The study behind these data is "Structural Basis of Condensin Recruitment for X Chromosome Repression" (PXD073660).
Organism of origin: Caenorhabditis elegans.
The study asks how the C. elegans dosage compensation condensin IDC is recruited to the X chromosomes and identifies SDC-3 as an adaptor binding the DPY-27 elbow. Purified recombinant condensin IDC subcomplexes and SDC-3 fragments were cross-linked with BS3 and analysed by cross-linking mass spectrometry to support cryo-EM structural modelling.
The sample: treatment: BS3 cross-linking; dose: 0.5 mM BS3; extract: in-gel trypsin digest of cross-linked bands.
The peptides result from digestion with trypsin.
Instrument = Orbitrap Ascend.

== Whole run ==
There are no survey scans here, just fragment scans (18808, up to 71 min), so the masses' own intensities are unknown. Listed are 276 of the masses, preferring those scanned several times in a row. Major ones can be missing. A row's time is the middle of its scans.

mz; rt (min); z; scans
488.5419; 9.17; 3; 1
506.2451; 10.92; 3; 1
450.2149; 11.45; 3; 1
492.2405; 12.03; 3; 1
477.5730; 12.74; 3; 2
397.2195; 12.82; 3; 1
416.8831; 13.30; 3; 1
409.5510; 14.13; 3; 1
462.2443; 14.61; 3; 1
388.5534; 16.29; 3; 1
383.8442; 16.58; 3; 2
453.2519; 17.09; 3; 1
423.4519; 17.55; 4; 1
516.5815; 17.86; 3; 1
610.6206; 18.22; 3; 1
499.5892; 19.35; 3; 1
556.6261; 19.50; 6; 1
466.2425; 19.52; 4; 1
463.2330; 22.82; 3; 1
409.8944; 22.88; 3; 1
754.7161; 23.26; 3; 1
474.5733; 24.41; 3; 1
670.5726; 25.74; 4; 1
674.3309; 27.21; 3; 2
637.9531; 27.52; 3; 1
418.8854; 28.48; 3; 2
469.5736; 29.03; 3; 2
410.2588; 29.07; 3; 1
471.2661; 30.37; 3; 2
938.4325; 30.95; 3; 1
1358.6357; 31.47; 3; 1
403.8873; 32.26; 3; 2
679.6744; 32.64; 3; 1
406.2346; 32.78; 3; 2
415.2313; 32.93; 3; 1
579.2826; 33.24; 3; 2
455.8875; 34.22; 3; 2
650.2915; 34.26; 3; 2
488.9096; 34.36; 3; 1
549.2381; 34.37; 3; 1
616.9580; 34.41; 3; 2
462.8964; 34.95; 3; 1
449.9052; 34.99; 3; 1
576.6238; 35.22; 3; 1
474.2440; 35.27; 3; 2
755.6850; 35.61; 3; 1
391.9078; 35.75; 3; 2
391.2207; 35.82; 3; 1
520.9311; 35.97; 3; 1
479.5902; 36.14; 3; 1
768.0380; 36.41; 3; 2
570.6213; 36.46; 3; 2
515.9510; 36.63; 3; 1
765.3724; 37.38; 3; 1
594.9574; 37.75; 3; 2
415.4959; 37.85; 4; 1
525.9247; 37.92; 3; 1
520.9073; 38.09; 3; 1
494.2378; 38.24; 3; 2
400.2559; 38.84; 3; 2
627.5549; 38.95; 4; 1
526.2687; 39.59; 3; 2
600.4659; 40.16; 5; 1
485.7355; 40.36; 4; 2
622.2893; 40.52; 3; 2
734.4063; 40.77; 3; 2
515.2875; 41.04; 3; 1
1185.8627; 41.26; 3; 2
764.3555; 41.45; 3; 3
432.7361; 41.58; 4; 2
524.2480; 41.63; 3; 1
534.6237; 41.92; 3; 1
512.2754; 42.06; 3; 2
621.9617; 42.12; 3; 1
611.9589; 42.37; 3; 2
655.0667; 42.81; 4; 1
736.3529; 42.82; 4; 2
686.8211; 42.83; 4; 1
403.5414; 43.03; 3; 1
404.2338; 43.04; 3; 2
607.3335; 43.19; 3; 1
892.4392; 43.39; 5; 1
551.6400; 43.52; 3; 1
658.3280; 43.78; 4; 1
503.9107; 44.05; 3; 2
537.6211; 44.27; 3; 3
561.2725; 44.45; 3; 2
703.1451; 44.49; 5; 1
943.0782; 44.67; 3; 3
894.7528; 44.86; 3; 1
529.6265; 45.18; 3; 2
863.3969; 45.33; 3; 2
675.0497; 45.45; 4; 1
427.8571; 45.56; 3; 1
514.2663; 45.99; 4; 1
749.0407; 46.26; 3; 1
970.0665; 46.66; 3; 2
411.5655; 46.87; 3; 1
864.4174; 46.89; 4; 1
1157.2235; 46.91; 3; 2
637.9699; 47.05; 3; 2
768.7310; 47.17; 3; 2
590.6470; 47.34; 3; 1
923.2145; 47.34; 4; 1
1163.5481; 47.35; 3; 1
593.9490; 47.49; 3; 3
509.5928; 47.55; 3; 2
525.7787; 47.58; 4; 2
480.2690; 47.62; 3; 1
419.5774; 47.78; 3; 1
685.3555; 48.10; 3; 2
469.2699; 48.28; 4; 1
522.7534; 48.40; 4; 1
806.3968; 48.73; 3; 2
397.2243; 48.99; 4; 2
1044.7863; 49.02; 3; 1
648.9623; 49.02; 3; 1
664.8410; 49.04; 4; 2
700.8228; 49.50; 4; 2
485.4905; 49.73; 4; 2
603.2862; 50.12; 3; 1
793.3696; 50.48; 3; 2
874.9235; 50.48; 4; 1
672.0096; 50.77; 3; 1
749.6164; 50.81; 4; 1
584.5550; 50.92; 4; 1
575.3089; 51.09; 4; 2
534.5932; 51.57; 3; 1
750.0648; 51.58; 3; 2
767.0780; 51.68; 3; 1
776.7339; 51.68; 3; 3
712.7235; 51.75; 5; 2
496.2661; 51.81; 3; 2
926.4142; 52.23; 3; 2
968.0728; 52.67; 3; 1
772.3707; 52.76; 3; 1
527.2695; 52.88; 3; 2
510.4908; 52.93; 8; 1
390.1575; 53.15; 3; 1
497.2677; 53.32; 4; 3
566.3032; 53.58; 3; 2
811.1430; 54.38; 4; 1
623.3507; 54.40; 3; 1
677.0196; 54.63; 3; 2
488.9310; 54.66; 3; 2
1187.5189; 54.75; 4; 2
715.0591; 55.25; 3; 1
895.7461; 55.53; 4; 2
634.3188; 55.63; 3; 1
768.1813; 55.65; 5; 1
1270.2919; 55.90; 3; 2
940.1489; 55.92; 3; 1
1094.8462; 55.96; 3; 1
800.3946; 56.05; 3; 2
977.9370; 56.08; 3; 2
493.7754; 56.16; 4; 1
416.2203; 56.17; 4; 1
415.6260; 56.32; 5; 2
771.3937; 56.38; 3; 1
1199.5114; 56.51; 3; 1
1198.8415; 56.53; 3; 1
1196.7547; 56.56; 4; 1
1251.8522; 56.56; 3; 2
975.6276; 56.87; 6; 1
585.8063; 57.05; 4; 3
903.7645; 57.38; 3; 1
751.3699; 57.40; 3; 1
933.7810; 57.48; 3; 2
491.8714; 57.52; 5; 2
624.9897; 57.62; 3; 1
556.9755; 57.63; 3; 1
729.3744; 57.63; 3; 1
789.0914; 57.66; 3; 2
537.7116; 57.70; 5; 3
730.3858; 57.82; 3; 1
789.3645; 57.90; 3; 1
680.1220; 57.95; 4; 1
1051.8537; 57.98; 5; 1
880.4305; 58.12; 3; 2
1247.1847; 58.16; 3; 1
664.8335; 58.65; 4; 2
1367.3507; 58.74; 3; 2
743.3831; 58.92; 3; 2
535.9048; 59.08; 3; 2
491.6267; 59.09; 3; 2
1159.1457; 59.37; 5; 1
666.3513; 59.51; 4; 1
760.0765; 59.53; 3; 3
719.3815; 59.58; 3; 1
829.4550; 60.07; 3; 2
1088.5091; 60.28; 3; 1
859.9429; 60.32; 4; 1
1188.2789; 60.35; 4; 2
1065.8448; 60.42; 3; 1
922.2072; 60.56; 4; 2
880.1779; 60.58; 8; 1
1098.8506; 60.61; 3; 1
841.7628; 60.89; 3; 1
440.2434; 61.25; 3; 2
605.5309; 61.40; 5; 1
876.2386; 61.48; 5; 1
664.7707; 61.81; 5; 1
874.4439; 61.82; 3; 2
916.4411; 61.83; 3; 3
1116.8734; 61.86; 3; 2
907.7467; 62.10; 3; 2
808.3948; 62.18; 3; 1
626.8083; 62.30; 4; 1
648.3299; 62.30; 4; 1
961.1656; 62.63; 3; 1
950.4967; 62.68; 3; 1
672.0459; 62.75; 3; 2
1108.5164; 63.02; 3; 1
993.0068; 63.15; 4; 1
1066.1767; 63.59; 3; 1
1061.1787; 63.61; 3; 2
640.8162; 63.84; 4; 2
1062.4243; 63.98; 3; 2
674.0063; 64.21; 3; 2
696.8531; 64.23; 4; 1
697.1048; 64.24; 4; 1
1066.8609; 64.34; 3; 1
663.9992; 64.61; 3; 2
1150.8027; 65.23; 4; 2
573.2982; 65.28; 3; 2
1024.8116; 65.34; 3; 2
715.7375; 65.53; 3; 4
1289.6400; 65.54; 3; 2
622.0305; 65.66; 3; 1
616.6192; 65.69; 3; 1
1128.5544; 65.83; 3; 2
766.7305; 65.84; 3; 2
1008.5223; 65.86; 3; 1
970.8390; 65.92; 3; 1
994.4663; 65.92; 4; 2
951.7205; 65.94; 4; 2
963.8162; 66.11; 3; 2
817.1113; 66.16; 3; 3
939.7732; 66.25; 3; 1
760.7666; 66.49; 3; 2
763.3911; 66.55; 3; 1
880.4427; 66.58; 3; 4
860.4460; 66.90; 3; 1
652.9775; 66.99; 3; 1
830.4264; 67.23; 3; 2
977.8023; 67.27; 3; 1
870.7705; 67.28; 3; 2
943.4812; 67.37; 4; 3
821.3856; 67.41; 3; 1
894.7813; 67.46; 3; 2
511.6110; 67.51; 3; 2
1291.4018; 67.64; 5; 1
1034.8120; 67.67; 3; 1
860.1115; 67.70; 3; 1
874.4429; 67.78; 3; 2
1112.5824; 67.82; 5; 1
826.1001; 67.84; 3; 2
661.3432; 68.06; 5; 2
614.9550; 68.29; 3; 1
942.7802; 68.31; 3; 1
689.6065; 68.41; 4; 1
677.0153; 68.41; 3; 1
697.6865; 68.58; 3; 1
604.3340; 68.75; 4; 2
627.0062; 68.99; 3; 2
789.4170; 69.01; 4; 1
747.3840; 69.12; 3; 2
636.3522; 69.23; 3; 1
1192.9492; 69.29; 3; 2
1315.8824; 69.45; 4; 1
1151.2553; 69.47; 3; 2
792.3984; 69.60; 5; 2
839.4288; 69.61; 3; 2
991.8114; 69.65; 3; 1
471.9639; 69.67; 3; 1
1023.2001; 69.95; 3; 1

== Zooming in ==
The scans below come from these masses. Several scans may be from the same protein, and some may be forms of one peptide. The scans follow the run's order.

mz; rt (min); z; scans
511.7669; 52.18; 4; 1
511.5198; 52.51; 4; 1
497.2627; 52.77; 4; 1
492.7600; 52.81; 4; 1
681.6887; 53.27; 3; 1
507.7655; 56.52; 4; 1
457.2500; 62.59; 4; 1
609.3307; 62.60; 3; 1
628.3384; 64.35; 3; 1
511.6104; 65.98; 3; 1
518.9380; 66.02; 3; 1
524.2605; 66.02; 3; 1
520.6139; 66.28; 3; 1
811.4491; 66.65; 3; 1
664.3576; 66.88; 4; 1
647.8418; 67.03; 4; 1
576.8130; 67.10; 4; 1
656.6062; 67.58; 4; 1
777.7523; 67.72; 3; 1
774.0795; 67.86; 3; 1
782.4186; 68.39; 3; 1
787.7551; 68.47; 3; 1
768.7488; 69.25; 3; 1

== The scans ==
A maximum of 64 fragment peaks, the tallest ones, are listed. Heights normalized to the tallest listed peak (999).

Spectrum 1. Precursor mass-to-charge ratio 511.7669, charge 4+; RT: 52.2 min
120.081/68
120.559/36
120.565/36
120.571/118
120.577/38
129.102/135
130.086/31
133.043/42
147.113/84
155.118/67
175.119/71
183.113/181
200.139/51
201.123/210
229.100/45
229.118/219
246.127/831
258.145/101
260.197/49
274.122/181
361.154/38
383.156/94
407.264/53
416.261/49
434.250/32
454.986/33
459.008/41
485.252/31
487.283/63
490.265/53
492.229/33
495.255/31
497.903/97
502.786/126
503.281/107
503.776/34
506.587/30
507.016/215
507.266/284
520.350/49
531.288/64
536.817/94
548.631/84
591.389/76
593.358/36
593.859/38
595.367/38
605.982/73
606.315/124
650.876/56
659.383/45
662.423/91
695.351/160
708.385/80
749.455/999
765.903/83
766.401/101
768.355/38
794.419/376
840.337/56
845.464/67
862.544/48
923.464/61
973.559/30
Peak annotations: no ion series assigned
Interpretation: unassigned

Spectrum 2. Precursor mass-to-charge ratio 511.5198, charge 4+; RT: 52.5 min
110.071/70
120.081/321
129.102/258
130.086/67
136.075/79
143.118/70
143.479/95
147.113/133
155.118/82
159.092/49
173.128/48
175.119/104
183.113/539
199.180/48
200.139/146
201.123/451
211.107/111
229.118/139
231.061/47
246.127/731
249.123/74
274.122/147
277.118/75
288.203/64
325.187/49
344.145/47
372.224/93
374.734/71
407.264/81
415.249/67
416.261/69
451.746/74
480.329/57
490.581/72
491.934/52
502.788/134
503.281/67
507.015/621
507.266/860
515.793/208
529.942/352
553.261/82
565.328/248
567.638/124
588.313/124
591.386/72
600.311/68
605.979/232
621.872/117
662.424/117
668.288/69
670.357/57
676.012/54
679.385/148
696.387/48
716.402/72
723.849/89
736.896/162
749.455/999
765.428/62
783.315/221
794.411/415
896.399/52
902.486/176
Peak annotations: immonium W at 159.09 | y1 at 175.12 | a2 at 200.14 | internal-DL-CO at 201.12 | b2-NH3 at 211.11 | internal-DL at 229.12 | internal-DD at 231.06 | internal-DLD at 344.15 | y3 at 416.26 | y6 2+ at 451.75 | precursor-H2O 4+ at 507.02 | precursor-NH3 4+ at 507.27 | y7 2+ at 515.79 | y12 3+ at 529.94 | b5-H2O at 553.26 | y8 2+ at 565.33 | y13 3+ at 567.64 | y4 at 588.31 | internal-WKD(cam)I at 600.31 | y14 3+ at 605.98 | y9 2+ at 621.87 | b6-H2O at 668.29 | y10 2+ at 679.39 | y5 at 716.40 | y11 2+ at 736.90 | b7-H2O at 783.32 | y12 2+ at 794.41 | b8-H2O at 896.40 | y6 at 902.49
Interpretation: QVDLDDDIVKWKD(cam)IQR
P(correct): 85%
From: Condensin complex subunit 1 (dpy-28, Q9U2M1)

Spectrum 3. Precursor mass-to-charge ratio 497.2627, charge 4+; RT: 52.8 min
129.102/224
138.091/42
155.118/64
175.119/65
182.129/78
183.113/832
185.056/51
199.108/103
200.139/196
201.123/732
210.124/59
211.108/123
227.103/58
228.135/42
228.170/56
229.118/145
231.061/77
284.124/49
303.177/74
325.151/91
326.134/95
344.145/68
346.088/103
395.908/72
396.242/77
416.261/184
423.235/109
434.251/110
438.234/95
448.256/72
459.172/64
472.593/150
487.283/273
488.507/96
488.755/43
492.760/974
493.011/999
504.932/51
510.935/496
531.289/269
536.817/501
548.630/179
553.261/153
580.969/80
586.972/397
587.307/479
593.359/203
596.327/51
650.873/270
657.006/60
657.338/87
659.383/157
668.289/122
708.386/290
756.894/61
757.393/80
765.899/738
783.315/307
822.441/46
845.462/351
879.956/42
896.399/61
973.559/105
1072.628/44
Relative to scan 2, this peptide measures about 57.03 Da lighter. Shared peaks include that scan's y1 and y3. Shifted by that mass, divided by the ion's charge: scan 2's y4 to 531.29, y5 to 659.38, y6 to 845.46, y6 2+ to 423.24, y7 2+ to 487.28.
Peak annotations: y1 at 175.12 | a2 at 200.14 | internal-DL-CO at 201.12 | b2-H2O at 210.12 | b2-NH3 at 211.11 | b2 at 228.14 | internal-VK at 228.17 | internal-DL at 229.12 | internal-DD at 231.06 | y2 at 303.18 | b3-H2O at 325.15 | b3-NH3 at 326.13 | internal-DLD at 344.15 | internal-DDD at 346.09 | y9 3+ at 395.91 | y9 3+ M+1 at 396.24 | y3 at 416.26 | y6 2+ at 423.24 | y10 3+ at 434.25 | b4-H2O at 438.23 | internal-DLDD at 459.17 | y11 3+ at 472.59 | y7 2+ at 487.28 | precursor-H2O 4+ at 492.76 | precursor-NH3 4+ at 493.01 | y12 3+ at 510.94 | y4 at 531.29 | y8 2+ at 536.82 | y13 3+ at 548.63 | b5-H2O at 553.26 | y14 3+ at 586.97 | y14 3+ M+1 at 587.31 | y9 2+ at 593.36 | y10 2+ at 650.87 | y5 at 659.38 | b6-H2O at 668.29 | y11 2+ at 708.39 | y12-H2O 2+ at 756.89 | y12-NH3 2+ at 757.39 | y12 2+ at 765.90 | b7-H2O at 783.32 | y13 2+ at 822.44 | y6 at 845.46 | y14 2+ at 879.96 | b8-H2O at 896.40 | y7 at 973.56 | y8 at 1072.63
Interpretation: QVDLDDDIVKWKDIQR
P(correct): 99%
From: Condensin complex subunit 1 (dpy-28, Q9U2M1)

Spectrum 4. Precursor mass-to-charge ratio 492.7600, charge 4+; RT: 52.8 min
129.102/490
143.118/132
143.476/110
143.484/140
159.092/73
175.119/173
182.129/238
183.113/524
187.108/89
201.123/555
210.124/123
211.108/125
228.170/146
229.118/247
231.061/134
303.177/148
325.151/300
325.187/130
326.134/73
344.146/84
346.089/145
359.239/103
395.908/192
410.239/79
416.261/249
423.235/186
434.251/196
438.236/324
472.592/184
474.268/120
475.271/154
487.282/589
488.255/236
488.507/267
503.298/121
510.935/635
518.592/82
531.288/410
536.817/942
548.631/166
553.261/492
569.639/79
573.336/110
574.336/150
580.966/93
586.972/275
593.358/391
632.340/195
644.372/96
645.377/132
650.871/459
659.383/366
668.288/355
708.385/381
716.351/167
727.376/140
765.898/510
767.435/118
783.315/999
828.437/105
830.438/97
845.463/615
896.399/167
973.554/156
Compared with scan 3, the neutral mass is about 18.01 Da lighter. The peaks in common include that scan's y9 3+, y10 2+, y10 3+, y11 2+, y11 3+, y12 2+, y12 3+ and y13 3+. Shifted by that mass, divided by the ion's charge: scan 3's y14 3+ to 580.97.
Peak annotations: immonium W at 159.09 | y1 at 175.12 | internal-LD-CO at 201.12 | b2-H2O at 210.12 | b2-NH3 at 211.11 | internal-VK at 228.17 | internal-LD at 229.12 | internal-DD at 231.06 | y2 at 303.18 | b3 at 325.15 | y7 3+ at 325.19 | internal-D(-h2o)LD at 326.13 | internal-LDD at 344.15 | internal-DDD at 346.09 | y9 3+ at 395.91 | a4 at 410.24 | y3 at 416.26 | y6 2+ at 423.24 | y10 3+ at 434.25 | b4 at 438.24 | y11 3+ at 472.59 | y7 2+ at 487.28 | precursor-H2O 4+ at 488.26 | precursor-NH3 4+ at 488.51 | y12 3+ at 510.94 | y4 at 531.29 | y8 2+ at 536.82 | y13 3+ at 548.63 | b5 at 553.26 | y14 3+ at 580.97 | y9 2+ at 593.36 | y10 2+ at 650.87 | y5 at 659.38 | b6 at 668.29 | y11 2+ at 708.39 | y12 2+ at 765.90 | b7 at 783.32 | y6-NH3 at 828.44 | y6 at 845.46 | b8 at 896.40 | y7 at 973.55
Interpretation: QVD(-h2o)LDDDIVKWKDIQR
P(correct): 55%
Not ruled out: QVDLD(-h2o)DDIVKWKDIQR 25%
From: Condensin complex subunit 1 (dpy-28, Q9U2M1)

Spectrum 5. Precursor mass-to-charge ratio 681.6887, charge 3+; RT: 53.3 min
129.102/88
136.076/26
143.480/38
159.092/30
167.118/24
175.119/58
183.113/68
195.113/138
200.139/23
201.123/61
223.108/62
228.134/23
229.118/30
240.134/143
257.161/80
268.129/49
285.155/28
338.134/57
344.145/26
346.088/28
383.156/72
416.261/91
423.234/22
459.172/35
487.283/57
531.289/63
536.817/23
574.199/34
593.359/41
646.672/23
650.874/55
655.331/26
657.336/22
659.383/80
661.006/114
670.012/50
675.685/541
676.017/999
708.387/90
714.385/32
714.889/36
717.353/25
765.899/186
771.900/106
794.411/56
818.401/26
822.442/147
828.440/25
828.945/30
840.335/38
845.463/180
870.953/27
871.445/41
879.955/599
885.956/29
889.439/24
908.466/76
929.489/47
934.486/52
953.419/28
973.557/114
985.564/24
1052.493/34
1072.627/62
Relative to scan 3, the neutral mass is about 57.02 Da heavier. The peaks in common include scan 3's y8, y8 2+, y9 2+, y10 2+, y11 2+, y12 2+, y13 2+ and y14 2+. Moved by the same mass: scan 3's b2 to 285.16.
Peak annotations: immonium W at 159.09 | y1 at 175.12 | internal-DL-CO at 201.12 | internal-DL at 229.12 | a2 at 257.16 | b2-NH3 at 268.13 | b2 at 285.16 | internal-DLD at 344.15 | internal-DDD at 346.09 | b3-NH3 at 383.16 | y3 at 416.26 | y6 2+ at 423.23 | internal-DLDD at 459.17 | y7 2+ at 487.28 | y4 at 531.29 | y8 2+ at 536.82 | y9 2+ at 593.36 | y10 2+ at 650.87 | y5 at 659.38 | precursor-H2O 3+ at 675.69 | precursor-NH3 3+ at 676.02 | y11 2+ at 708.39 | y12 2+ at 765.90 | y13 2+ at 822.44 | y6-NH3 at 828.44 | b7-H2O at 840.34 | y6 at 845.46 | y14-NH3 2+ at 871.45 | y14 2+ at 879.96 | y15 2+ at 929.49 | b8-H2O at 953.42 | y7 at 973.56 | b9-H2O at 1052.49 | y8 at 1072.63
Interpretation: (cam)-QVDLDDDIVKWKDIQR
P(correct): 70%
From: Condensin complex subunit 1 (dpy-28, Q9U2M1), if the peptide is right

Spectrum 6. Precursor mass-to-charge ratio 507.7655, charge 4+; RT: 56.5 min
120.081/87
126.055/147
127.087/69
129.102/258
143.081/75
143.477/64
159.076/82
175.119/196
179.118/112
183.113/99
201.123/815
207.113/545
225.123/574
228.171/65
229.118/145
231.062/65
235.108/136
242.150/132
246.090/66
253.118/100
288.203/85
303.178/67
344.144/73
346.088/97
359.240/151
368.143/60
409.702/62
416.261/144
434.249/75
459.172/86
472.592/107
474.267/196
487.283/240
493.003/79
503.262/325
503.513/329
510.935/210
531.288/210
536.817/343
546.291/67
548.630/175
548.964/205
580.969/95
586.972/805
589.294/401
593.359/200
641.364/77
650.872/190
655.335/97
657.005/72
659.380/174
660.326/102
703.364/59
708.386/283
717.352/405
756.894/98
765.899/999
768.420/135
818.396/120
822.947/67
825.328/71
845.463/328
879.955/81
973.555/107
Compared with scan 3, the neutral mass is about 42.01 Da heavier. Recurring here: that scan's y10 3+, y11 2+, y11 3+, y12 2+, y12 3+, y13 3+, y14 2+ and y14 3+.
Peak annotations: a1 at 143.08 | y1 at 175.12 | internal-DL-CO at 201.12 | internal-VK at 228.17 | internal-DL at 229.12 | internal-DD at 231.06 | a2 at 242.15 | b2-NH3 at 253.12 | y2 at 303.18 | internal-DLD at 344.14 | internal-DDD at 346.09 | b3-NH3 at 368.14 | y3 at 416.26 | y10 3+ at 434.25 | internal-DLDD at 459.17 | y11 3+ at 472.59 | y7 2+ at 487.28 | precursor-H2O 4+ at 503.26 | precursor-NH3 4+ at 503.51 | y12 3+ at 510.94 | y4 at 531.29 | y8 2+ at 536.82 | y13 3+ at 548.63 | y13 3+ M+1 at 548.96 | y14 3+ at 586.97 | y9 2+ at 593.36 | y10 2+ at 650.87 | y5 at 659.38 | y11 2+ at 708.39 | y12-H2O 2+ at 756.89 | y12 2+ at 765.90 | b7-H2O at 825.33 | y6 at 845.46 | y14 2+ at 879.96 | y7 at 973.56
Interpretation: (ac)-QVDLDDDIVKWKDIQR
P(correct): 60%
From: Condensin complex subunit 1 (dpy-28, Q9U2M1), if the peptide is right

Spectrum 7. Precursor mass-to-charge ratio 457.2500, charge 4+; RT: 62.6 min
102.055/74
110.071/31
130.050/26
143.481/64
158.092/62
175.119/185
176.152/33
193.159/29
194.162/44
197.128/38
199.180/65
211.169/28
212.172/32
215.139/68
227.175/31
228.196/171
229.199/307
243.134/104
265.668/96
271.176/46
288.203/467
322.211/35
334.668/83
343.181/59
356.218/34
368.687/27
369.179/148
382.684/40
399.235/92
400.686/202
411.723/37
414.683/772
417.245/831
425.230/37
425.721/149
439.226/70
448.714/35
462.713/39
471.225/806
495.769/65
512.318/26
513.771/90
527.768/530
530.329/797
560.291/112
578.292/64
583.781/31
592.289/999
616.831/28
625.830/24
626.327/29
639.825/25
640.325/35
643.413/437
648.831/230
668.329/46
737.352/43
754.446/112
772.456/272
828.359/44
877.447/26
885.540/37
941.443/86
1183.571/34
Peak annotations: immonium E at 102.06 | immonium H at 110.07 | y1-NH3 at 158.09 | y1 at 175.12 | internal-LL-CO at 199.18 | internal-LE-CO at 215.14 | internal-LL at 227.18 | internal-LE at 243.13 | y4 2+ at 265.67 | y2-NH3 at 271.18 | y2 at 288.20 | y5 2+ at 322.21 | b5 2+ at 334.67 | internal-LLE at 356.22 | y3-H2O at 399.24 | b6 2+ at 414.68 | y3 at 417.25 | b7-NH3 2+ at 462.71 | b7 2+ at 471.23 | y4-H2O at 512.32 | b8 2+ at 527.77 | y4 at 530.33 | b9-NH3 2+ at 583.78 | b9 2+ at 592.29 | b10-H2O 2+ at 639.83 | b10-H2O 2+ M+1 at 640.33 | y5 at 643.41 | b10 2+ at 648.83 | b5 at 668.33 | y6-H2O at 754.45 | y6 at 772.46 | b6 at 828.36 | b7-CH4SO at 877.45 | y7 at 885.54 | b7 at 941.44 | b9 at 1183.57
Interpretation: HRM(ox)INC(cam)LLELLELR
P(correct): 99%
From: Condensin complex subunit 1 (dpy-28, Q9U2M1)

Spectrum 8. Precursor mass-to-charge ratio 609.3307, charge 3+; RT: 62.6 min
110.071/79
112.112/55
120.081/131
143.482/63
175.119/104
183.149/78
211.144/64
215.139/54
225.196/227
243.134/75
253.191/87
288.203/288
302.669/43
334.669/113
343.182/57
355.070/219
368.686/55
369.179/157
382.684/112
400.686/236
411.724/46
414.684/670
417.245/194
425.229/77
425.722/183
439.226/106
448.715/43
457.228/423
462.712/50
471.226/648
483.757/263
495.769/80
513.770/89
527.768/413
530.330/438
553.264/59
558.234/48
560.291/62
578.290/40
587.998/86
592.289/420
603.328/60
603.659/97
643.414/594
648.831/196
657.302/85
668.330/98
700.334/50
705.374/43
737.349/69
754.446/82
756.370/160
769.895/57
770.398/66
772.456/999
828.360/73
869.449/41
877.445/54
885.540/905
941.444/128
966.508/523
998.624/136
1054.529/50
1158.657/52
Same neutral mass as scan 7, in a different charge state and at about the same time. The peaks in common include that scan's b10 2+, y1, y2, y3, y4, y5, y6 and y7.
Peak annotations: immonium H at 110.07 | y1 at 175.12 | internal-LE-CO at 215.14 | internal-LE at 243.13 | y2 at 288.20 | b5 2+ at 334.67 | b6 2+ at 414.68 | y3 at 417.25 | b7-NH3 2+ at 462.71 | b7 2+ at 471.23 | b8 2+ at 527.77 | y4 at 530.33 | precursor-CH4SO 3+ at 588.00 | b9 2+ at 592.29 | precursor-H2O 3+ at 603.33 | precursor-NH3 3+ at 603.66 | y5 at 643.41 | b10 2+ at 648.83 | b5 at 668.33 | b11 2+ at 705.37 | y6-H2O at 754.45 | b12 2+ at 769.90 | b12 2+ M+1 at 770.40 | y6 at 772.46 | b6 at 828.36 | b7-CH4SO at 877.45 | y7 at 885.54 | b7 at 941.44 | y8 at 998.62 | b8 at 1054.53 | y9 at 1158.66
Interpretation: HRM(ox)INC(cam)LLELLELR
P(correct): 99%
From: Condensin complex subunit 1 (dpy-28, Q9U2M1)

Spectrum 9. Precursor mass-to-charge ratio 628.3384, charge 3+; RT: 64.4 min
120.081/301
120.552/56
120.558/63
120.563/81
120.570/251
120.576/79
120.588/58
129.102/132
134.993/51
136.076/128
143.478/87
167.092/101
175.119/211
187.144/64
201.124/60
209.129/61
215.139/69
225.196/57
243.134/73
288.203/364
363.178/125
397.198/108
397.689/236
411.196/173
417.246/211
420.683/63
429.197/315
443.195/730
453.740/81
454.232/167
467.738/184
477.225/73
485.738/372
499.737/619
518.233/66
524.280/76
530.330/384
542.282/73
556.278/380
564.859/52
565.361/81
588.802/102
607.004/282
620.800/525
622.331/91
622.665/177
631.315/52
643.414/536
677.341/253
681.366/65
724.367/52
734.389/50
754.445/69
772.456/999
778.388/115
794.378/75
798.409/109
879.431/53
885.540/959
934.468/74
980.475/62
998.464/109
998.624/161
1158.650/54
Against scan 7, this peptide measures about 57.02 Da heavier. The peaks in common include scan 7's y1, y2, y3, y4, y5, y6 and y7. Moved by the same mass, divided by the ion's charge: scan 7's b5 2+ to 363.18, b6 2+ to 443.20, b7 to 998.46, b7 2+ to 499.74, b8 2+ to 556.28.
Peak annotations: a1 at 167.09 | y1 at 175.12 | y3 2+ at 209.13 | internal-LE-CO at 215.14 | internal-LE at 243.13 | y2 at 288.20 | b5 2+ at 363.18 | y3 at 417.25 | b6 2+ at 443.20 | b7 2+ at 499.74 | y4 at 530.33 | b8 2+ at 556.28 | precursor-CH4SO 3+ at 607.00 | b9 2+ at 620.80 | precursor-H2O 3+ at 622.33 | precursor-NH3 3+ at 622.67 | y5 at 643.41 | b10 2+ at 677.34 | y6-H2O at 754.45 | y6 at 772.46 | b12 2+ at 798.41 | y7 at 885.54 | b7-CH4SO at 934.47 | b7 at 998.46 | y8 at 998.62 | y9 at 1158.65
Interpretation: H(cam)RM(ox)INC(cam)LLELLELR
P(correct): 55%
Not ruled out: (cam)-HRM(ox)INC(cam)LLELLELR 10%
From: Condensin complex subunit 1 (dpy-28, Q9U2M1), if the peptide is right

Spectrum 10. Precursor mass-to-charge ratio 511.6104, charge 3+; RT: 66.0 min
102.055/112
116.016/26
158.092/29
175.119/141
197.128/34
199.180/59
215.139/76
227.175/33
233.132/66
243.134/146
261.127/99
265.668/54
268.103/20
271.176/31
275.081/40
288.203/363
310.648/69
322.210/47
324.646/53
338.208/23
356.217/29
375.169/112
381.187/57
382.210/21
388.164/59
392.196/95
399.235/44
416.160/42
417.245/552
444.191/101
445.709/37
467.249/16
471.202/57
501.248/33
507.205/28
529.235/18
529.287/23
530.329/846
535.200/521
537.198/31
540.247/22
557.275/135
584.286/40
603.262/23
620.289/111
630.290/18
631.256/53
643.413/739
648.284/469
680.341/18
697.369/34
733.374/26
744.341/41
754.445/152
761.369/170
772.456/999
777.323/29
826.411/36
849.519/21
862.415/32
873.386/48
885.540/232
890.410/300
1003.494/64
Relative to scan 8, the neutral mass is about 293.16 Da lighter. The peaks in common include that scan's y1, y2, y3, y4, y5, y6 and y7. Moved by the same mass: scan 8's b5 to 375.17 (b3 here), b6 to 535.20 (b4 here), b7 to 648.28 (b5 here), b8 to 761.37 (b6 here).
Peak annotations: immonium E at 102.06 | y1-NH3 at 158.09 | y1 at 175.12 | b2-CH4SO at 197.13 | internal-LL-CO at 199.18 | internal-LE-CO at 215.14 | internal-LL at 227.18 | a2 at 233.13 | internal-LE at 243.13 | b2 at 261.13 | y4 2+ at 265.67 | y2-NH3 at 271.18 | internal-NC(cam) at 275.08 | y2 at 288.20 | y5 2+ at 322.21 | internal-LLE-H2O at 338.21 | internal-LLE at 356.22 | b3 at 375.17 | internal-INC(cam) at 388.16 | y3-H2O at 399.24 | y3 at 417.25 | b4-CH4SO at 471.20 | internal-INC(cam)L at 501.25 | a4 at 507.21 | y4 at 530.33 | b4 at 535.20 | b5-CH4SO at 584.29 | a5 at 620.29 | b5-NH3 at 631.26 | y5 at 643.41 | b5 at 648.28 | b6-CH4SO at 697.37 | a6 at 733.37 | b6-NH3 at 744.34 | y6-H2O at 754.45 | b6 at 761.37 | y6 at 772.46 | b7-CH4SO at 826.41 | a7 at 862.42 | b7-NH3 at 873.39 | y7 at 885.54 | b7 at 890.41 | b8 at 1003.49
Interpretation: M(ox)INC(cam)LLELLELR
P(correct): 99%
From: Condensin complex subunit 1 (dpy-28, Q9U2M1)

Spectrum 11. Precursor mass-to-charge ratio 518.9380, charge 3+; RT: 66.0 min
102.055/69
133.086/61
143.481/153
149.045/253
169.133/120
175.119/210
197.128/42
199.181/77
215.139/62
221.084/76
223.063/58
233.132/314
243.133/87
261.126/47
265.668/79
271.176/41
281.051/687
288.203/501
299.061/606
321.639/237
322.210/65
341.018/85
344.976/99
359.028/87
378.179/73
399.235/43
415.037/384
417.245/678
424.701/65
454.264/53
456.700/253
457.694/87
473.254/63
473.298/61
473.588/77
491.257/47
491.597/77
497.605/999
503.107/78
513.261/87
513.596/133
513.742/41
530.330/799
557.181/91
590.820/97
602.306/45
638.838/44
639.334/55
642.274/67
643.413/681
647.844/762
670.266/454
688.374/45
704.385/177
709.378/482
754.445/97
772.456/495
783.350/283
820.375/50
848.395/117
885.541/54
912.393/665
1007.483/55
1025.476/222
Peak annotations: no ion series assigned
Interpretation: none found

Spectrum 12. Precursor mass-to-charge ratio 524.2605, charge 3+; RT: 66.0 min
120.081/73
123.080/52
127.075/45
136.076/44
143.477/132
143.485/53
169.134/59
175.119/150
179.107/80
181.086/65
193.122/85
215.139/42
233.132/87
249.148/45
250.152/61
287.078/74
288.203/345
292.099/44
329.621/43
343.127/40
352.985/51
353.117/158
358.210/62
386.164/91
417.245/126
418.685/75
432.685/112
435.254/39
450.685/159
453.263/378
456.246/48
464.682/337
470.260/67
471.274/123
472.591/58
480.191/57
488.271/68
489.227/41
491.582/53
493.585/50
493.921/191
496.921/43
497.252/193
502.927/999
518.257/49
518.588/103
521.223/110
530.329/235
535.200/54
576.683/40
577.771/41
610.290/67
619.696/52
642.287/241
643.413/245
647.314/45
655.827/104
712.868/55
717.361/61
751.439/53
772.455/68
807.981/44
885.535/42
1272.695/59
Peak annotations: no ion series assigned
Interpretation: not identified

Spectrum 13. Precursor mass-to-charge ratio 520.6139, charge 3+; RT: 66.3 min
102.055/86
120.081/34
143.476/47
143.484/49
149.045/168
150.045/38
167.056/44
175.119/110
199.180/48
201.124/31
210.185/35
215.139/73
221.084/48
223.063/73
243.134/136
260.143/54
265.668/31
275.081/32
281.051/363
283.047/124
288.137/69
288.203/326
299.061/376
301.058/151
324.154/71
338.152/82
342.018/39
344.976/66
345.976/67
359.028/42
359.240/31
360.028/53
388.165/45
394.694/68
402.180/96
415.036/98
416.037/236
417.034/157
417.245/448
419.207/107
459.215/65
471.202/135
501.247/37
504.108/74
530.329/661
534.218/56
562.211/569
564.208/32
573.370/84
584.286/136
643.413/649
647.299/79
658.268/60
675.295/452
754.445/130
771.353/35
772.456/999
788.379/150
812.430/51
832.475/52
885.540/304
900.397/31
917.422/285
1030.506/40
Compared with scan 10, this peptide measures about 27.01 Da heavier. Shared peaks include scan 10's y1, y2, y3, y4, y4 2+, y5, y6 and y7. Moved by the same mass: scan 10's b2 to 288.14, b3 to 402.18, b4 to 562.21, b5 to 675.30, b6 to 788.38.
Peak annotations: immonium E at 102.06 | y1 at 175.12 | internal-LE-CO at 215.14 | internal-LE at 243.13 | a2 at 260.14 | y4 2+ at 265.67 | internal-NC(cam) at 275.08 | b2 at 288.14 | y2 at 288.20 | internal-INC(cam) at 388.17 | b3 at 402.18 | y3 at 417.25 | internal-INC(cam)L at 501.25 | y4 at 530.33 | a4 at 534.22 | b4 at 562.21 | y5 at 643.41 | a5 at 647.30 | b5-NH3 at 658.27 | b5 at 675.30 | y6-H2O at 754.45 | b6-NH3 at 771.35 | y6 at 772.46 | b6 at 788.38 | y7 at 885.54 | b7-NH3 at 900.40 | b7 at 917.42 | b8 at 1030.51
Interpretation: (carb)-MINC(cam)LLELLELR
P(correct): 80%
From: Condensin complex subunit 1 (dpy-28, Q9U2M1), if the peptide is right

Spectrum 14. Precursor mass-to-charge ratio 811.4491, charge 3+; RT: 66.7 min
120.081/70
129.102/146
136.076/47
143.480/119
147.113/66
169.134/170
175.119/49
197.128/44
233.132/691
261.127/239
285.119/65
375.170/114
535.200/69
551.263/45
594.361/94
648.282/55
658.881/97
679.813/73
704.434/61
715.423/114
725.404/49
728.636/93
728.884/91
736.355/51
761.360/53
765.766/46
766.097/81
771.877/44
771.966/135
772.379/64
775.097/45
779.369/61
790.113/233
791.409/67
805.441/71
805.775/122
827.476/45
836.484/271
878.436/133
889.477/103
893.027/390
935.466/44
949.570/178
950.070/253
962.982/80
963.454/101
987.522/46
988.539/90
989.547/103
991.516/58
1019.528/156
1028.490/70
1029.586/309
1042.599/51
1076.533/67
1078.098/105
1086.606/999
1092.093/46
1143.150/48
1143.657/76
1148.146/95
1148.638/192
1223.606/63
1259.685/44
Compared with scan 10, this peptide measures about 899.52 Da heavier. Shared peaks include scan 10's b2, b3, b4 and b5. Moved by the same mass, divided by the ion's charge: scan 10's y4 2+ to 715.42 (y13 2+ here), y5 2+ to 771.97 (y14 2+ here).
Peak annotations: y1-H2O at 129.10 | y1 at 147.11 | b2-CH4SO at 197.13 | a2 at 233.13 | b2 at 261.13 | b3 at 375.17 | b4 at 535.20 | y11 2+ at 594.36 | b5 at 648.28 | y12 2+ at 658.88 | y7 at 704.43 | y13 2+ at 715.42 | y14 2+ at 771.97 | precursor-CH4SO 3+ at 790.11 | precursor-H2O 3+ at 805.44 | precursor-NH3 3+ at 805.78 | y15-H2O 2+ at 827.48 | y15 2+ at 836.48 | y16 2+ at 893.03 | y17 2+ at 949.57 | y17 2+ M+1 at 950.07 | y18 2+ at 1029.59 | y19-NH3 2+ at 1078.10 | y19 2+ at 1086.61 | y20 2+ at 1143.15 | y20 2+ M+1 at 1143.66
Interpretation: M(ox)INC(cam)LLELLELRVDTVAGTKK
P(correct): 99%
From: Condensin complex subunit 1 (dpy-28, Q9U2M1)

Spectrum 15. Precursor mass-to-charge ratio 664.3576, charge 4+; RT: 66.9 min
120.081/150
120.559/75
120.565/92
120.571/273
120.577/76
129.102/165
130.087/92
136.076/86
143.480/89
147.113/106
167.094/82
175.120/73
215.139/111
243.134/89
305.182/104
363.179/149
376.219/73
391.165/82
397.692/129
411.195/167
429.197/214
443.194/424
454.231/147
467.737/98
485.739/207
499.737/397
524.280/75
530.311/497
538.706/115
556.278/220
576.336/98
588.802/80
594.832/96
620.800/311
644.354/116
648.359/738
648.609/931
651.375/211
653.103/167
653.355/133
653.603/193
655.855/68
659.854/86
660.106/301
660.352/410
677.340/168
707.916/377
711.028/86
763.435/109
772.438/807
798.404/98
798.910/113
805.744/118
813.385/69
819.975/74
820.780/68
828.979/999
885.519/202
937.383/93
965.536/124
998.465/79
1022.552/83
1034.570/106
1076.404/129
Peak annotations: y1-H2O at 129.10 | y1-NH3 at 130.09 | y1 at 147.11 | a1 at 167.09 | internal-LE-CO at 215.14 | internal-LE at 243.13 | y3 at 305.18 | b5 2+ at 363.18 | y4 at 376.22 | b6 2+ at 443.19 | b7 2+ at 499.74 | y10 2+ at 530.31 | b8 2+ at 556.28 | y6 at 576.34 | y11 2+ at 594.83 | b9 2+ at 620.80 | precursor-CH4SO 4+ at 648.36 | precursor-CH4SO 4+ M+1 at 648.61 | y12 2+ at 651.38 | precursor-H2O 4+ at 659.85 | precursor-NH3 4+ at 660.11 | precursor-NH3 4+ M+1 at 660.35 | b10 2+ at 677.34 | y13 2+ at 707.92 | y14-H2O 2+ at 763.44 | y14 2+ at 772.44 | b12 2+ at 798.40 | b12 2+ M+1 at 798.91 | y15-H2O 2+ at 819.98 | y21 3+ at 820.78 | y15 2+ at 828.98 | y16 2+ at 885.52 | y17 2+ at 965.54 | b7 at 998.47 | y18 2+ at 1022.55
Interpretation: H(cam)RM(ox)INC(cam)LLELLELRVDTVAGTK
P(correct): 70%
Not ruled out: (cam)-HRM(ox)INC(cam)LLELLELRVDTVAGTK 15%
From: Condensin complex subunit 1 (dpy-28, Q9U2M1)

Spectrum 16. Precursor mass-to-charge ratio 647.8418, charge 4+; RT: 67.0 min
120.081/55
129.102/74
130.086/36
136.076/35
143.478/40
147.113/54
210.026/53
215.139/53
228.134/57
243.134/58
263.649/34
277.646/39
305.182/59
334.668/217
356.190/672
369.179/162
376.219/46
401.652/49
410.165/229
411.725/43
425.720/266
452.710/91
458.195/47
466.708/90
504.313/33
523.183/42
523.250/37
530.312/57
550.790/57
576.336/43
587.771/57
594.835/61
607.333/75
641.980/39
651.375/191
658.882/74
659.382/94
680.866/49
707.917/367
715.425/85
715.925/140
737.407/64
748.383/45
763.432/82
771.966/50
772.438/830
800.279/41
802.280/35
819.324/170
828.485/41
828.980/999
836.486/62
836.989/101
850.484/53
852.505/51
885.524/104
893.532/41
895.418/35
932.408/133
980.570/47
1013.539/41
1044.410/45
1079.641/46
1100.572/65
Peak annotations: y1-H2O at 129.10 | y1-NH3 at 130.09 | y1 at 147.11 | internal-LE-CO at 215.14 | internal-IN at 228.13 | internal-LE at 243.13 | b4 2+ at 277.65 | y3 at 305.18 | b5 2+ at 334.67 | y4 at 376.22 | b6-NH3 2+ at 401.65 | b6 2+ at 410.17 | b7-NH3 2+ at 458.20 | b7 2+ at 466.71 | b8 2+ at 523.25 | y10 2+ at 530.31 | y6 at 576.34 | b9 2+ at 587.77 | y11 2+ at 594.84 | y12 2+ at 651.38 | y13 2+ at 707.92 | y14-H2O 2+ at 763.43 | y14 2+ at 772.44 | b6 at 819.32 | y15 2+ at 828.98 | y16 2+ at 885.52 | b7 at 932.41
Interpretation: HRM(ox)INC(triox)LLELLELRVDTVAGTK
P(correct): 85%
From: Condensin complex subunit 1 (dpy-28, Q9U2M1)

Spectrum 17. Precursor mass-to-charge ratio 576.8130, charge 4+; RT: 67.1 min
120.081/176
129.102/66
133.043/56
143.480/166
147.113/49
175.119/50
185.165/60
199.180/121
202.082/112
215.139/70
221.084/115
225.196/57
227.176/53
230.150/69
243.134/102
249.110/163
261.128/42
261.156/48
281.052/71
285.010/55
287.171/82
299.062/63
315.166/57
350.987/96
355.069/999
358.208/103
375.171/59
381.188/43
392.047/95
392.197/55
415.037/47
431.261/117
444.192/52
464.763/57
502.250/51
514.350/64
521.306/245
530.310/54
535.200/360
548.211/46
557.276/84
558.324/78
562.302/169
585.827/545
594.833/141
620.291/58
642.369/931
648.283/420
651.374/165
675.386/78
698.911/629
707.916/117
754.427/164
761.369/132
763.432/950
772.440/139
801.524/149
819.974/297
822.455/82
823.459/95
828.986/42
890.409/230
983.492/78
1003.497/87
Compared with scan 14, this peptide measures about 128.10 Da lighter. Recurring here: that scan's b2, b3, b4, b5 and y1. Moved by the same mass, divided by the ion's charge: that scan's y11 2+ to 530.31 (y10 2+ here), y12 2+ to 594.83 (y11 2+ here), y13 2+ to 651.37 (y12 2+ here), y14 2+ to 707.92 (y13 2+ here), y15 2+ to 772.44 (y14 2+ here).
Peak annotations: y1-H2O at 129.10 | immonium C(cam) at 133.04 | y1 at 147.11 | internal-LL-CO at 199.18 | internal-LE-CO at 215.14 | internal-LL at 227.18 | y2-H2O at 230.15 | internal-LE at 243.13 | b2 at 261.13 | y3-H2O at 287.17 | y4-H2O at 358.21 | b3 at 375.17 | y9-H2O 2+ at 464.76 | y10-H2O 2+ at 521.31 | y10 2+ at 530.31 | b4 at 535.20 | y6-H2O at 558.32 | y11-H2O 2+ at 585.83 | y11 2+ at 594.83 | a5 at 620.29 | y12-H2O 2+ at 642.37 | b5 at 648.28 | y12 2+ at 651.37 | y13-H2O 2+ at 698.91 | y13 2+ at 707.92 | b6 at 761.37 | y14-H2O 2+ at 763.43 | y14 2+ at 772.44 | y15-H2O 2+ at 819.97 | y15 2+ at 828.99 | b7 at 890.41 | b8 at 1003.50
Interpretation: M(ox)INC(cam)LLELLELRVDTVAGTK
P(correct): 99%
From: Condensin complex subunit 1 (dpy-28, Q9U2M1)
Probably mixed in: SNILDSIC(cam)FIMGINK, 3+, precursor 575.63. Ions: b2 at 202.08 | y2 at 261.16 | b3 at 315.17 | y4 at 431.26 | y5 at 562.30 | y6 at 675.39 | y7 at 822.46

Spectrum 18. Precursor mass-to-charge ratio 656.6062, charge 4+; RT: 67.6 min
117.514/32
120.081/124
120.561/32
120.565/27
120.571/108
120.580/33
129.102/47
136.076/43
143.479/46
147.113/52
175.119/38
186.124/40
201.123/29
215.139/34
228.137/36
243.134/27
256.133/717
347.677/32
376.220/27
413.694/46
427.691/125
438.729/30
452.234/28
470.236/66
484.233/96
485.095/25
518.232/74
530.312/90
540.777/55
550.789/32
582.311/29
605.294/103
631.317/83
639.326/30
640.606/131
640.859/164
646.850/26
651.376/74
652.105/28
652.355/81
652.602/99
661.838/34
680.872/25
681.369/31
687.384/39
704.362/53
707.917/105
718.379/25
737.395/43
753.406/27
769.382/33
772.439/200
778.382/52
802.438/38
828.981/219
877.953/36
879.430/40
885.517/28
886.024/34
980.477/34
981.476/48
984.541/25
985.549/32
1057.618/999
Peak annotations: y1-H2O at 129.10 | y1 at 147.11 | b5 2+ at 347.68 | y4 at 376.22 | b6 2+ at 427.69 | b7 2+ at 484.23 | y10 2+ at 530.31 | b8 2+ at 540.78 | b9 2+ at 605.29 | precursor-CH4SO 4+ at 640.61 | precursor-CH4SO 4+ M+1 at 640.86 | y12 2+ at 651.38 | precursor-H2O 4+ at 652.11 | precursor-NH3 4+ at 652.36 | precursor-NH3 4+ M+1 at 652.60 | b10 2+ at 661.84 | y13 2+ at 707.92 | b11 2+ at 718.38 | y14 2+ at 772.44 | y15 2+ at 828.98 | y16 2+ at 885.52 | y16 2+ M+1 at 886.02
Interpretation: (+26)-HRM(ox)INC(cam)LLELLELRVDTVAGTK
P(correct): 30%
From: Condensin complex subunit 1 (dpy-28, Q9U2M1), if the peptide is right

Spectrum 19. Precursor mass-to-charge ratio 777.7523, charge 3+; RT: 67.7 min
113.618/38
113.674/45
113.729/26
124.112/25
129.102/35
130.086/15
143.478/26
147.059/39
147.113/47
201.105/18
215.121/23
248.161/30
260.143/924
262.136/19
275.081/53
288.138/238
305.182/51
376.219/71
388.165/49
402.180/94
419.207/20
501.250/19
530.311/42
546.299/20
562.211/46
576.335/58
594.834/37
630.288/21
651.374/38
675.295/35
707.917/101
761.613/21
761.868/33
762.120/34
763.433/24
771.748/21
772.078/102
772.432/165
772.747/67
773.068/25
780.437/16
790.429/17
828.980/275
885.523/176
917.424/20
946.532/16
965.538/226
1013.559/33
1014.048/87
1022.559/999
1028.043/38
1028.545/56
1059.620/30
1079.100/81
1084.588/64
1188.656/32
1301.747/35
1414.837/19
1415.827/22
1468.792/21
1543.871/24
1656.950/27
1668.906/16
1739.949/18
Against scan 17, this peptide measures about 27.01 Da heavier. Shared peaks include that scan's y1, y10 2+, y11 2+, y12 2+, y13 2+, y14 2+ and y15 2+. Moved by the same mass: scan 17's b2 to 288.14, b3 to 402.18, b4 to 562.21, b5 to 675.30, b7 to 917.42.
Peak annotations: y1-H2O at 129.10 | y1-NH3 at 130.09 | a1 at 147.06 | y1 at 147.11 | y2 at 248.16 | a2 at 260.14 | internal-NC(cam) at 275.08 | b2 at 288.14 | y3 at 305.18 | y4 at 376.22 | internal-INC(cam) at 388.17 | b3 at 402.18 | internal-INC(cam)L at 501.25 | y10 2+ at 530.31 | b4 at 562.21 | y6 at 576.34 | y11 2+ at 594.83 | y12 2+ at 651.37 | b5 at 675.30 | y13 2+ at 707.92 | y14-H2O 2+ at 763.43 | precursor-H2O 3+ at 771.75 | precursor-NH3 3+ at 772.08 | y14 2+ at 772.43 | y8 at 790.43 | y15 2+ at 828.98 | y16 2+ at 885.52 | b7 at 917.42 | y9 at 946.53 | y17 2+ at 965.54 | y18-H2O 2+ at 1013.56 | y18 2+ at 1022.56 | y10 at 1059.62 | y19 2+ at 1079.10 | y11 at 1188.66 | y12 at 1301.75 | y13 at 1414.84 | y14 at 1543.87 | y15 at 1656.95
Interpretation: (carb)-MINC(cam)LLELLELRVDTVAGTK
P(correct): 85%
From: Condensin complex subunit 1 (dpy-28, Q9U2M1)

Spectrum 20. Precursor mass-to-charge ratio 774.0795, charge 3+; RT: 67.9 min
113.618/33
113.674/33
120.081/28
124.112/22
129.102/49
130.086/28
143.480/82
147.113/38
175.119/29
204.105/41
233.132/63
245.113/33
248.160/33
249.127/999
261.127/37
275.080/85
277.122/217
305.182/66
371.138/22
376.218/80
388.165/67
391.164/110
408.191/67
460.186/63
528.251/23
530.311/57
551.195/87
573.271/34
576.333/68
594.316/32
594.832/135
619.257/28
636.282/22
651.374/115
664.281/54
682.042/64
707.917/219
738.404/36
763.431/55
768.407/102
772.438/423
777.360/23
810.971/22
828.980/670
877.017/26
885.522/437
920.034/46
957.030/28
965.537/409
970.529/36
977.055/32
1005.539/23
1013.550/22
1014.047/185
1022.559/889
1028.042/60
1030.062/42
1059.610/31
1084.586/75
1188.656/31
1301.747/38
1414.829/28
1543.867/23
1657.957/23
Compared with scan 19, the neutral mass is about 11.02 Da lighter. Shared peaks include that scan's y13, y13 2+, y14, y14 2+, y15 2+, y16 2+, y17 2+ and y18 2+. Moved by the same mass: that scan's b2 to 277.12, b3 to 391.16, b4 to 551.20, b5 to 664.28.
Peak annotations: y1-H2O at 129.10 | y1-NH3 at 130.09 | y1 at 147.11 | y2 at 248.16 | a2 at 249.13 | internal-NC(cam) at 275.08 | b2 at 277.12 | y3 at 305.18 | y4 at 376.22 | internal-INC(cam) at 388.17 | b3 at 391.16 | y10 2+ at 530.31 | b4 at 551.20 | y6 at 576.33 | y11 2+ at 594.83 | a5 at 636.28 | y12 2+ at 651.37 | b5 at 664.28 | y18 3+ at 682.04 | y13 2+ at 707.92 | y14-H2O 2+ at 763.43 | precursor-NH3 3+ at 768.41 | y14 2+ at 772.44 | b6 at 777.36 | y15 2+ at 828.98 | y16 2+ at 885.52 | y17-NH3 2+ at 957.03 | y17 2+ at 965.54 | y18-H2O 2+ at 1013.55 | y18-NH3 2+ at 1014.05 | y18 2+ at 1022.56 | b18-H2O 2+ at 1028.04 | y10 at 1059.61 | y11 at 1188.66 | y12 at 1301.75 | y13 at 1414.83 | y14 at 1543.87
Interpretation: M(diox)INC(cam)LLELLELRVDTVAGTK
P(correct): 85%
From: Condensin complex subunit 1 (dpy-28, Q9U2M1)

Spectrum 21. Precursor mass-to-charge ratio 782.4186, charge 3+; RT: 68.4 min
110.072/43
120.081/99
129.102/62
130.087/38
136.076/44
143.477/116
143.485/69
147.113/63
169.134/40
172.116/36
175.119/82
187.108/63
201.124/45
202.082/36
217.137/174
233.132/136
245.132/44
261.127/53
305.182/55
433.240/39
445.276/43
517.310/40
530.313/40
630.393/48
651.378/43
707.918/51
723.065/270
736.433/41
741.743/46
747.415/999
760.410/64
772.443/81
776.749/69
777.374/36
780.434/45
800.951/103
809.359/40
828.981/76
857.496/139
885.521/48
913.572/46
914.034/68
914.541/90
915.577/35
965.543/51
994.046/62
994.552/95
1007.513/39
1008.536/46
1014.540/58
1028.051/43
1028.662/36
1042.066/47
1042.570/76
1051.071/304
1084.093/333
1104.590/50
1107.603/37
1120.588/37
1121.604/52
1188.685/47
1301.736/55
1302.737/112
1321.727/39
Peak annotations: y1-H2O at 129.10 | y1-NH3 at 130.09 | y1 at 147.11 | a2 at 217.14 | b2 at 245.13 | y3 at 305.18 | y10 2+ at 530.31 | y12 2+ at 651.38 | y13 2+ at 707.92 | precursor-NH3 3+ at 776.75 | y14 2+ at 800.95 | y15 2+ at 857.50 | y16 2+ at 914.03 | y16 2+ M+1 at 914.54 | y17 2+ at 994.05 | y17 2+ M+1 at 994.55 | y18-H2O 2+ at 1042.07 | y18-H2O 2+ M+1 at 1042.57 | y18 2+ at 1051.07 | y19 2+ at 1107.60 | y12 at 1301.74
Interpretation: MINC(cam)LLE(cam)LLELRVDTVAGTK
P(correct): 40%
From: Condensin complex subunit 1 (dpy-28, Q9U2M1), if the peptide is right

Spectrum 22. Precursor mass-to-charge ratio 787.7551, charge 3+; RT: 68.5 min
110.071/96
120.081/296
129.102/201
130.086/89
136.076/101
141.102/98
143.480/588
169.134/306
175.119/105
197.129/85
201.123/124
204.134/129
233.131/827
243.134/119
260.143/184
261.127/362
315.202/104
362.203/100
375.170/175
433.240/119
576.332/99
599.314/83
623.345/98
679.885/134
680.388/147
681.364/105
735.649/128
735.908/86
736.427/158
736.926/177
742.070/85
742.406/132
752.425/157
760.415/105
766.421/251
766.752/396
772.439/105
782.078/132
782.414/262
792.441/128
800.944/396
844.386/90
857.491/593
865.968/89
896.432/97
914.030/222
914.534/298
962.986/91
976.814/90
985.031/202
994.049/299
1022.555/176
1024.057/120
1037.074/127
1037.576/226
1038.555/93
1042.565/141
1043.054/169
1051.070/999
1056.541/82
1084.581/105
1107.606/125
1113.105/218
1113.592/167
Peak annotations: no ion series assigned
Interpretation: none found

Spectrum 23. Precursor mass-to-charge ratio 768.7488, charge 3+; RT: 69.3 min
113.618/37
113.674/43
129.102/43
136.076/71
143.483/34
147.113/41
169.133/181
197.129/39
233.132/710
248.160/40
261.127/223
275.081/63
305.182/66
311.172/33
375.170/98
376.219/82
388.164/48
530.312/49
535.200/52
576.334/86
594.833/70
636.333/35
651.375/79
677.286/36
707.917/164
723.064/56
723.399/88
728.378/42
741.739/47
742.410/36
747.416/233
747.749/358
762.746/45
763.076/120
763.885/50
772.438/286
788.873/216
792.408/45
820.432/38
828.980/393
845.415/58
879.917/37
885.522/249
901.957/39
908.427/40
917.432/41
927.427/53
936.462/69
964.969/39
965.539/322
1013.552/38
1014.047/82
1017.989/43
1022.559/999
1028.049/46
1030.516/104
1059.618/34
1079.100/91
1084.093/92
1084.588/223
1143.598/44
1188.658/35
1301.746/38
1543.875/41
The same neutral mass as scan 17, at another charge, but 2 min later. The peaks in common include that scan's b4, y1, y10 2+, y11 2+, y12 2+, y13 2+, y14 2+ and y15 2+.
Peak annotations: y1-H2O at 129.10 | y1 at 147.11 | b2-CH4SO at 197.13 | a2 at 233.13 | y2 at 248.16 | b2 at 261.13 | internal-NC(cam) at 275.08 | y3 at 305.18 | b3-CH4SO at 311.17 | b3 at 375.17 | y4 at 376.22 | internal-INC(cam) at 388.16 | y10 2+ at 530.31 | b4 at 535.20 | y6 at 576.33 | y11 2+ at 594.83 | y12 2+ at 651.38 | y13 2+ at 707.92 | precursor-CH4SO 3+ at 747.42 | precursor-CH4SO 3+ M+1 at 747.75 | precursor-H2O 3+ at 762.75 | precursor-NH3 3+ at 763.08 | y14 2+ at 772.44 | y15 2+ at 828.98 | y16 2+ at 885.52 | y17 2+ at 965.54 | y18-H2O 2+ at 1013.55 | y18-NH3 2+ at 1014.05 | y18 2+ at 1022.56 | y10 at 1059.62 | y19 2+ at 1079.10 | y11 at 1188.66 | y12 at 1301.75 | y14 at 1543.88
Interpretation: M(ox)INC(cam)LLELLELRVDTVAGTK
P(correct): 99%
From: Condensin complex subunit 1 (dpy-28, Q9U2M1)

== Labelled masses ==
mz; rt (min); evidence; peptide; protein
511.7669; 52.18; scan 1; not assigned; -
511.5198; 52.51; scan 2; QVDLDDDIVKWKD(cam)IQR; dpy-28
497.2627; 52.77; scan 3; QVDLDDDIVKWKDIQR; dpy-28
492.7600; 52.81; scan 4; QVD(-h2o)LDDDIVKWKDIQR (site uncertain); dpy-28
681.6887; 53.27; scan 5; (cam)-QVDLDDDIVKWKDIQR (uncertain); dpy-28, if the peptide is right
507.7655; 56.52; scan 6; (ac)-QVDLDDDIVKWKDIQR (uncertain); dpy-28, if the peptide is right
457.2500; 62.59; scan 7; HRM(ox)INC(cam)LLELLELR; dpy-28
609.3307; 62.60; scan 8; HRM(ox)INC(cam)LLELLELR; dpy-28
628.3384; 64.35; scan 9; H(cam)RM(ox)INC(cam)LLELLELR (uncertain); dpy-28, if the peptide is right
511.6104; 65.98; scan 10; M(ox)INC(cam)LLELLELR; dpy-28
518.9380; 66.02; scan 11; not assigned; -
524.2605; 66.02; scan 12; not assigned; -
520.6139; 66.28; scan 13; (carb)-MINC(cam)LLELLELR (uncertain); dpy-28, if the peptide is right
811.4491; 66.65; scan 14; M(ox)INC(cam)LLELLELRVDTVAGTKK; dpy-28
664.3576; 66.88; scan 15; H(cam)RM(ox)INC(cam)LLELLELRVDTVAGTK (site uncertain); dpy-28
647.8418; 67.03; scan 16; HRM(ox)INC(triox)LLELLELRVDTVAGTK; dpy-28
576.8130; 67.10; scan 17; M(ox)INC(cam)LLELLELRVDTVAGTK; dpy-28
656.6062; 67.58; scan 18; (+26)-HRM(ox)INC(cam)LLELLELRVDTVAGTK (only a guess); dpy-28, if the peptide is right
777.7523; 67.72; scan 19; (carb)-MINC(cam)LLELLELRVDTVAGTK; dpy-28
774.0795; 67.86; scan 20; M(diox)INC(cam)LLELLELRVDTVAGTK; dpy-28
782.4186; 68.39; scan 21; MINC(cam)LLE(cam)LLELRVDTVAGTK (only a guess); dpy-28, if the peptide is right
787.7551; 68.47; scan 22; not assigned; -
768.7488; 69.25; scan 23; M(ox)INC(cam)LLELLELRVDTVAGTK; dpy-28

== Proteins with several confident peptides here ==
- Scans 2, 3, 4, 7, 8, 10, 14, 15, 16, 17, 19, 20 and 23: 6 peptides of Condensin complex subunit 1 (dpy-28, Q9U2M1). These scans cover residues 190-228 of its 1499 residues. Scans 5, 6, 9, 13, 18 and 21 may belong here too.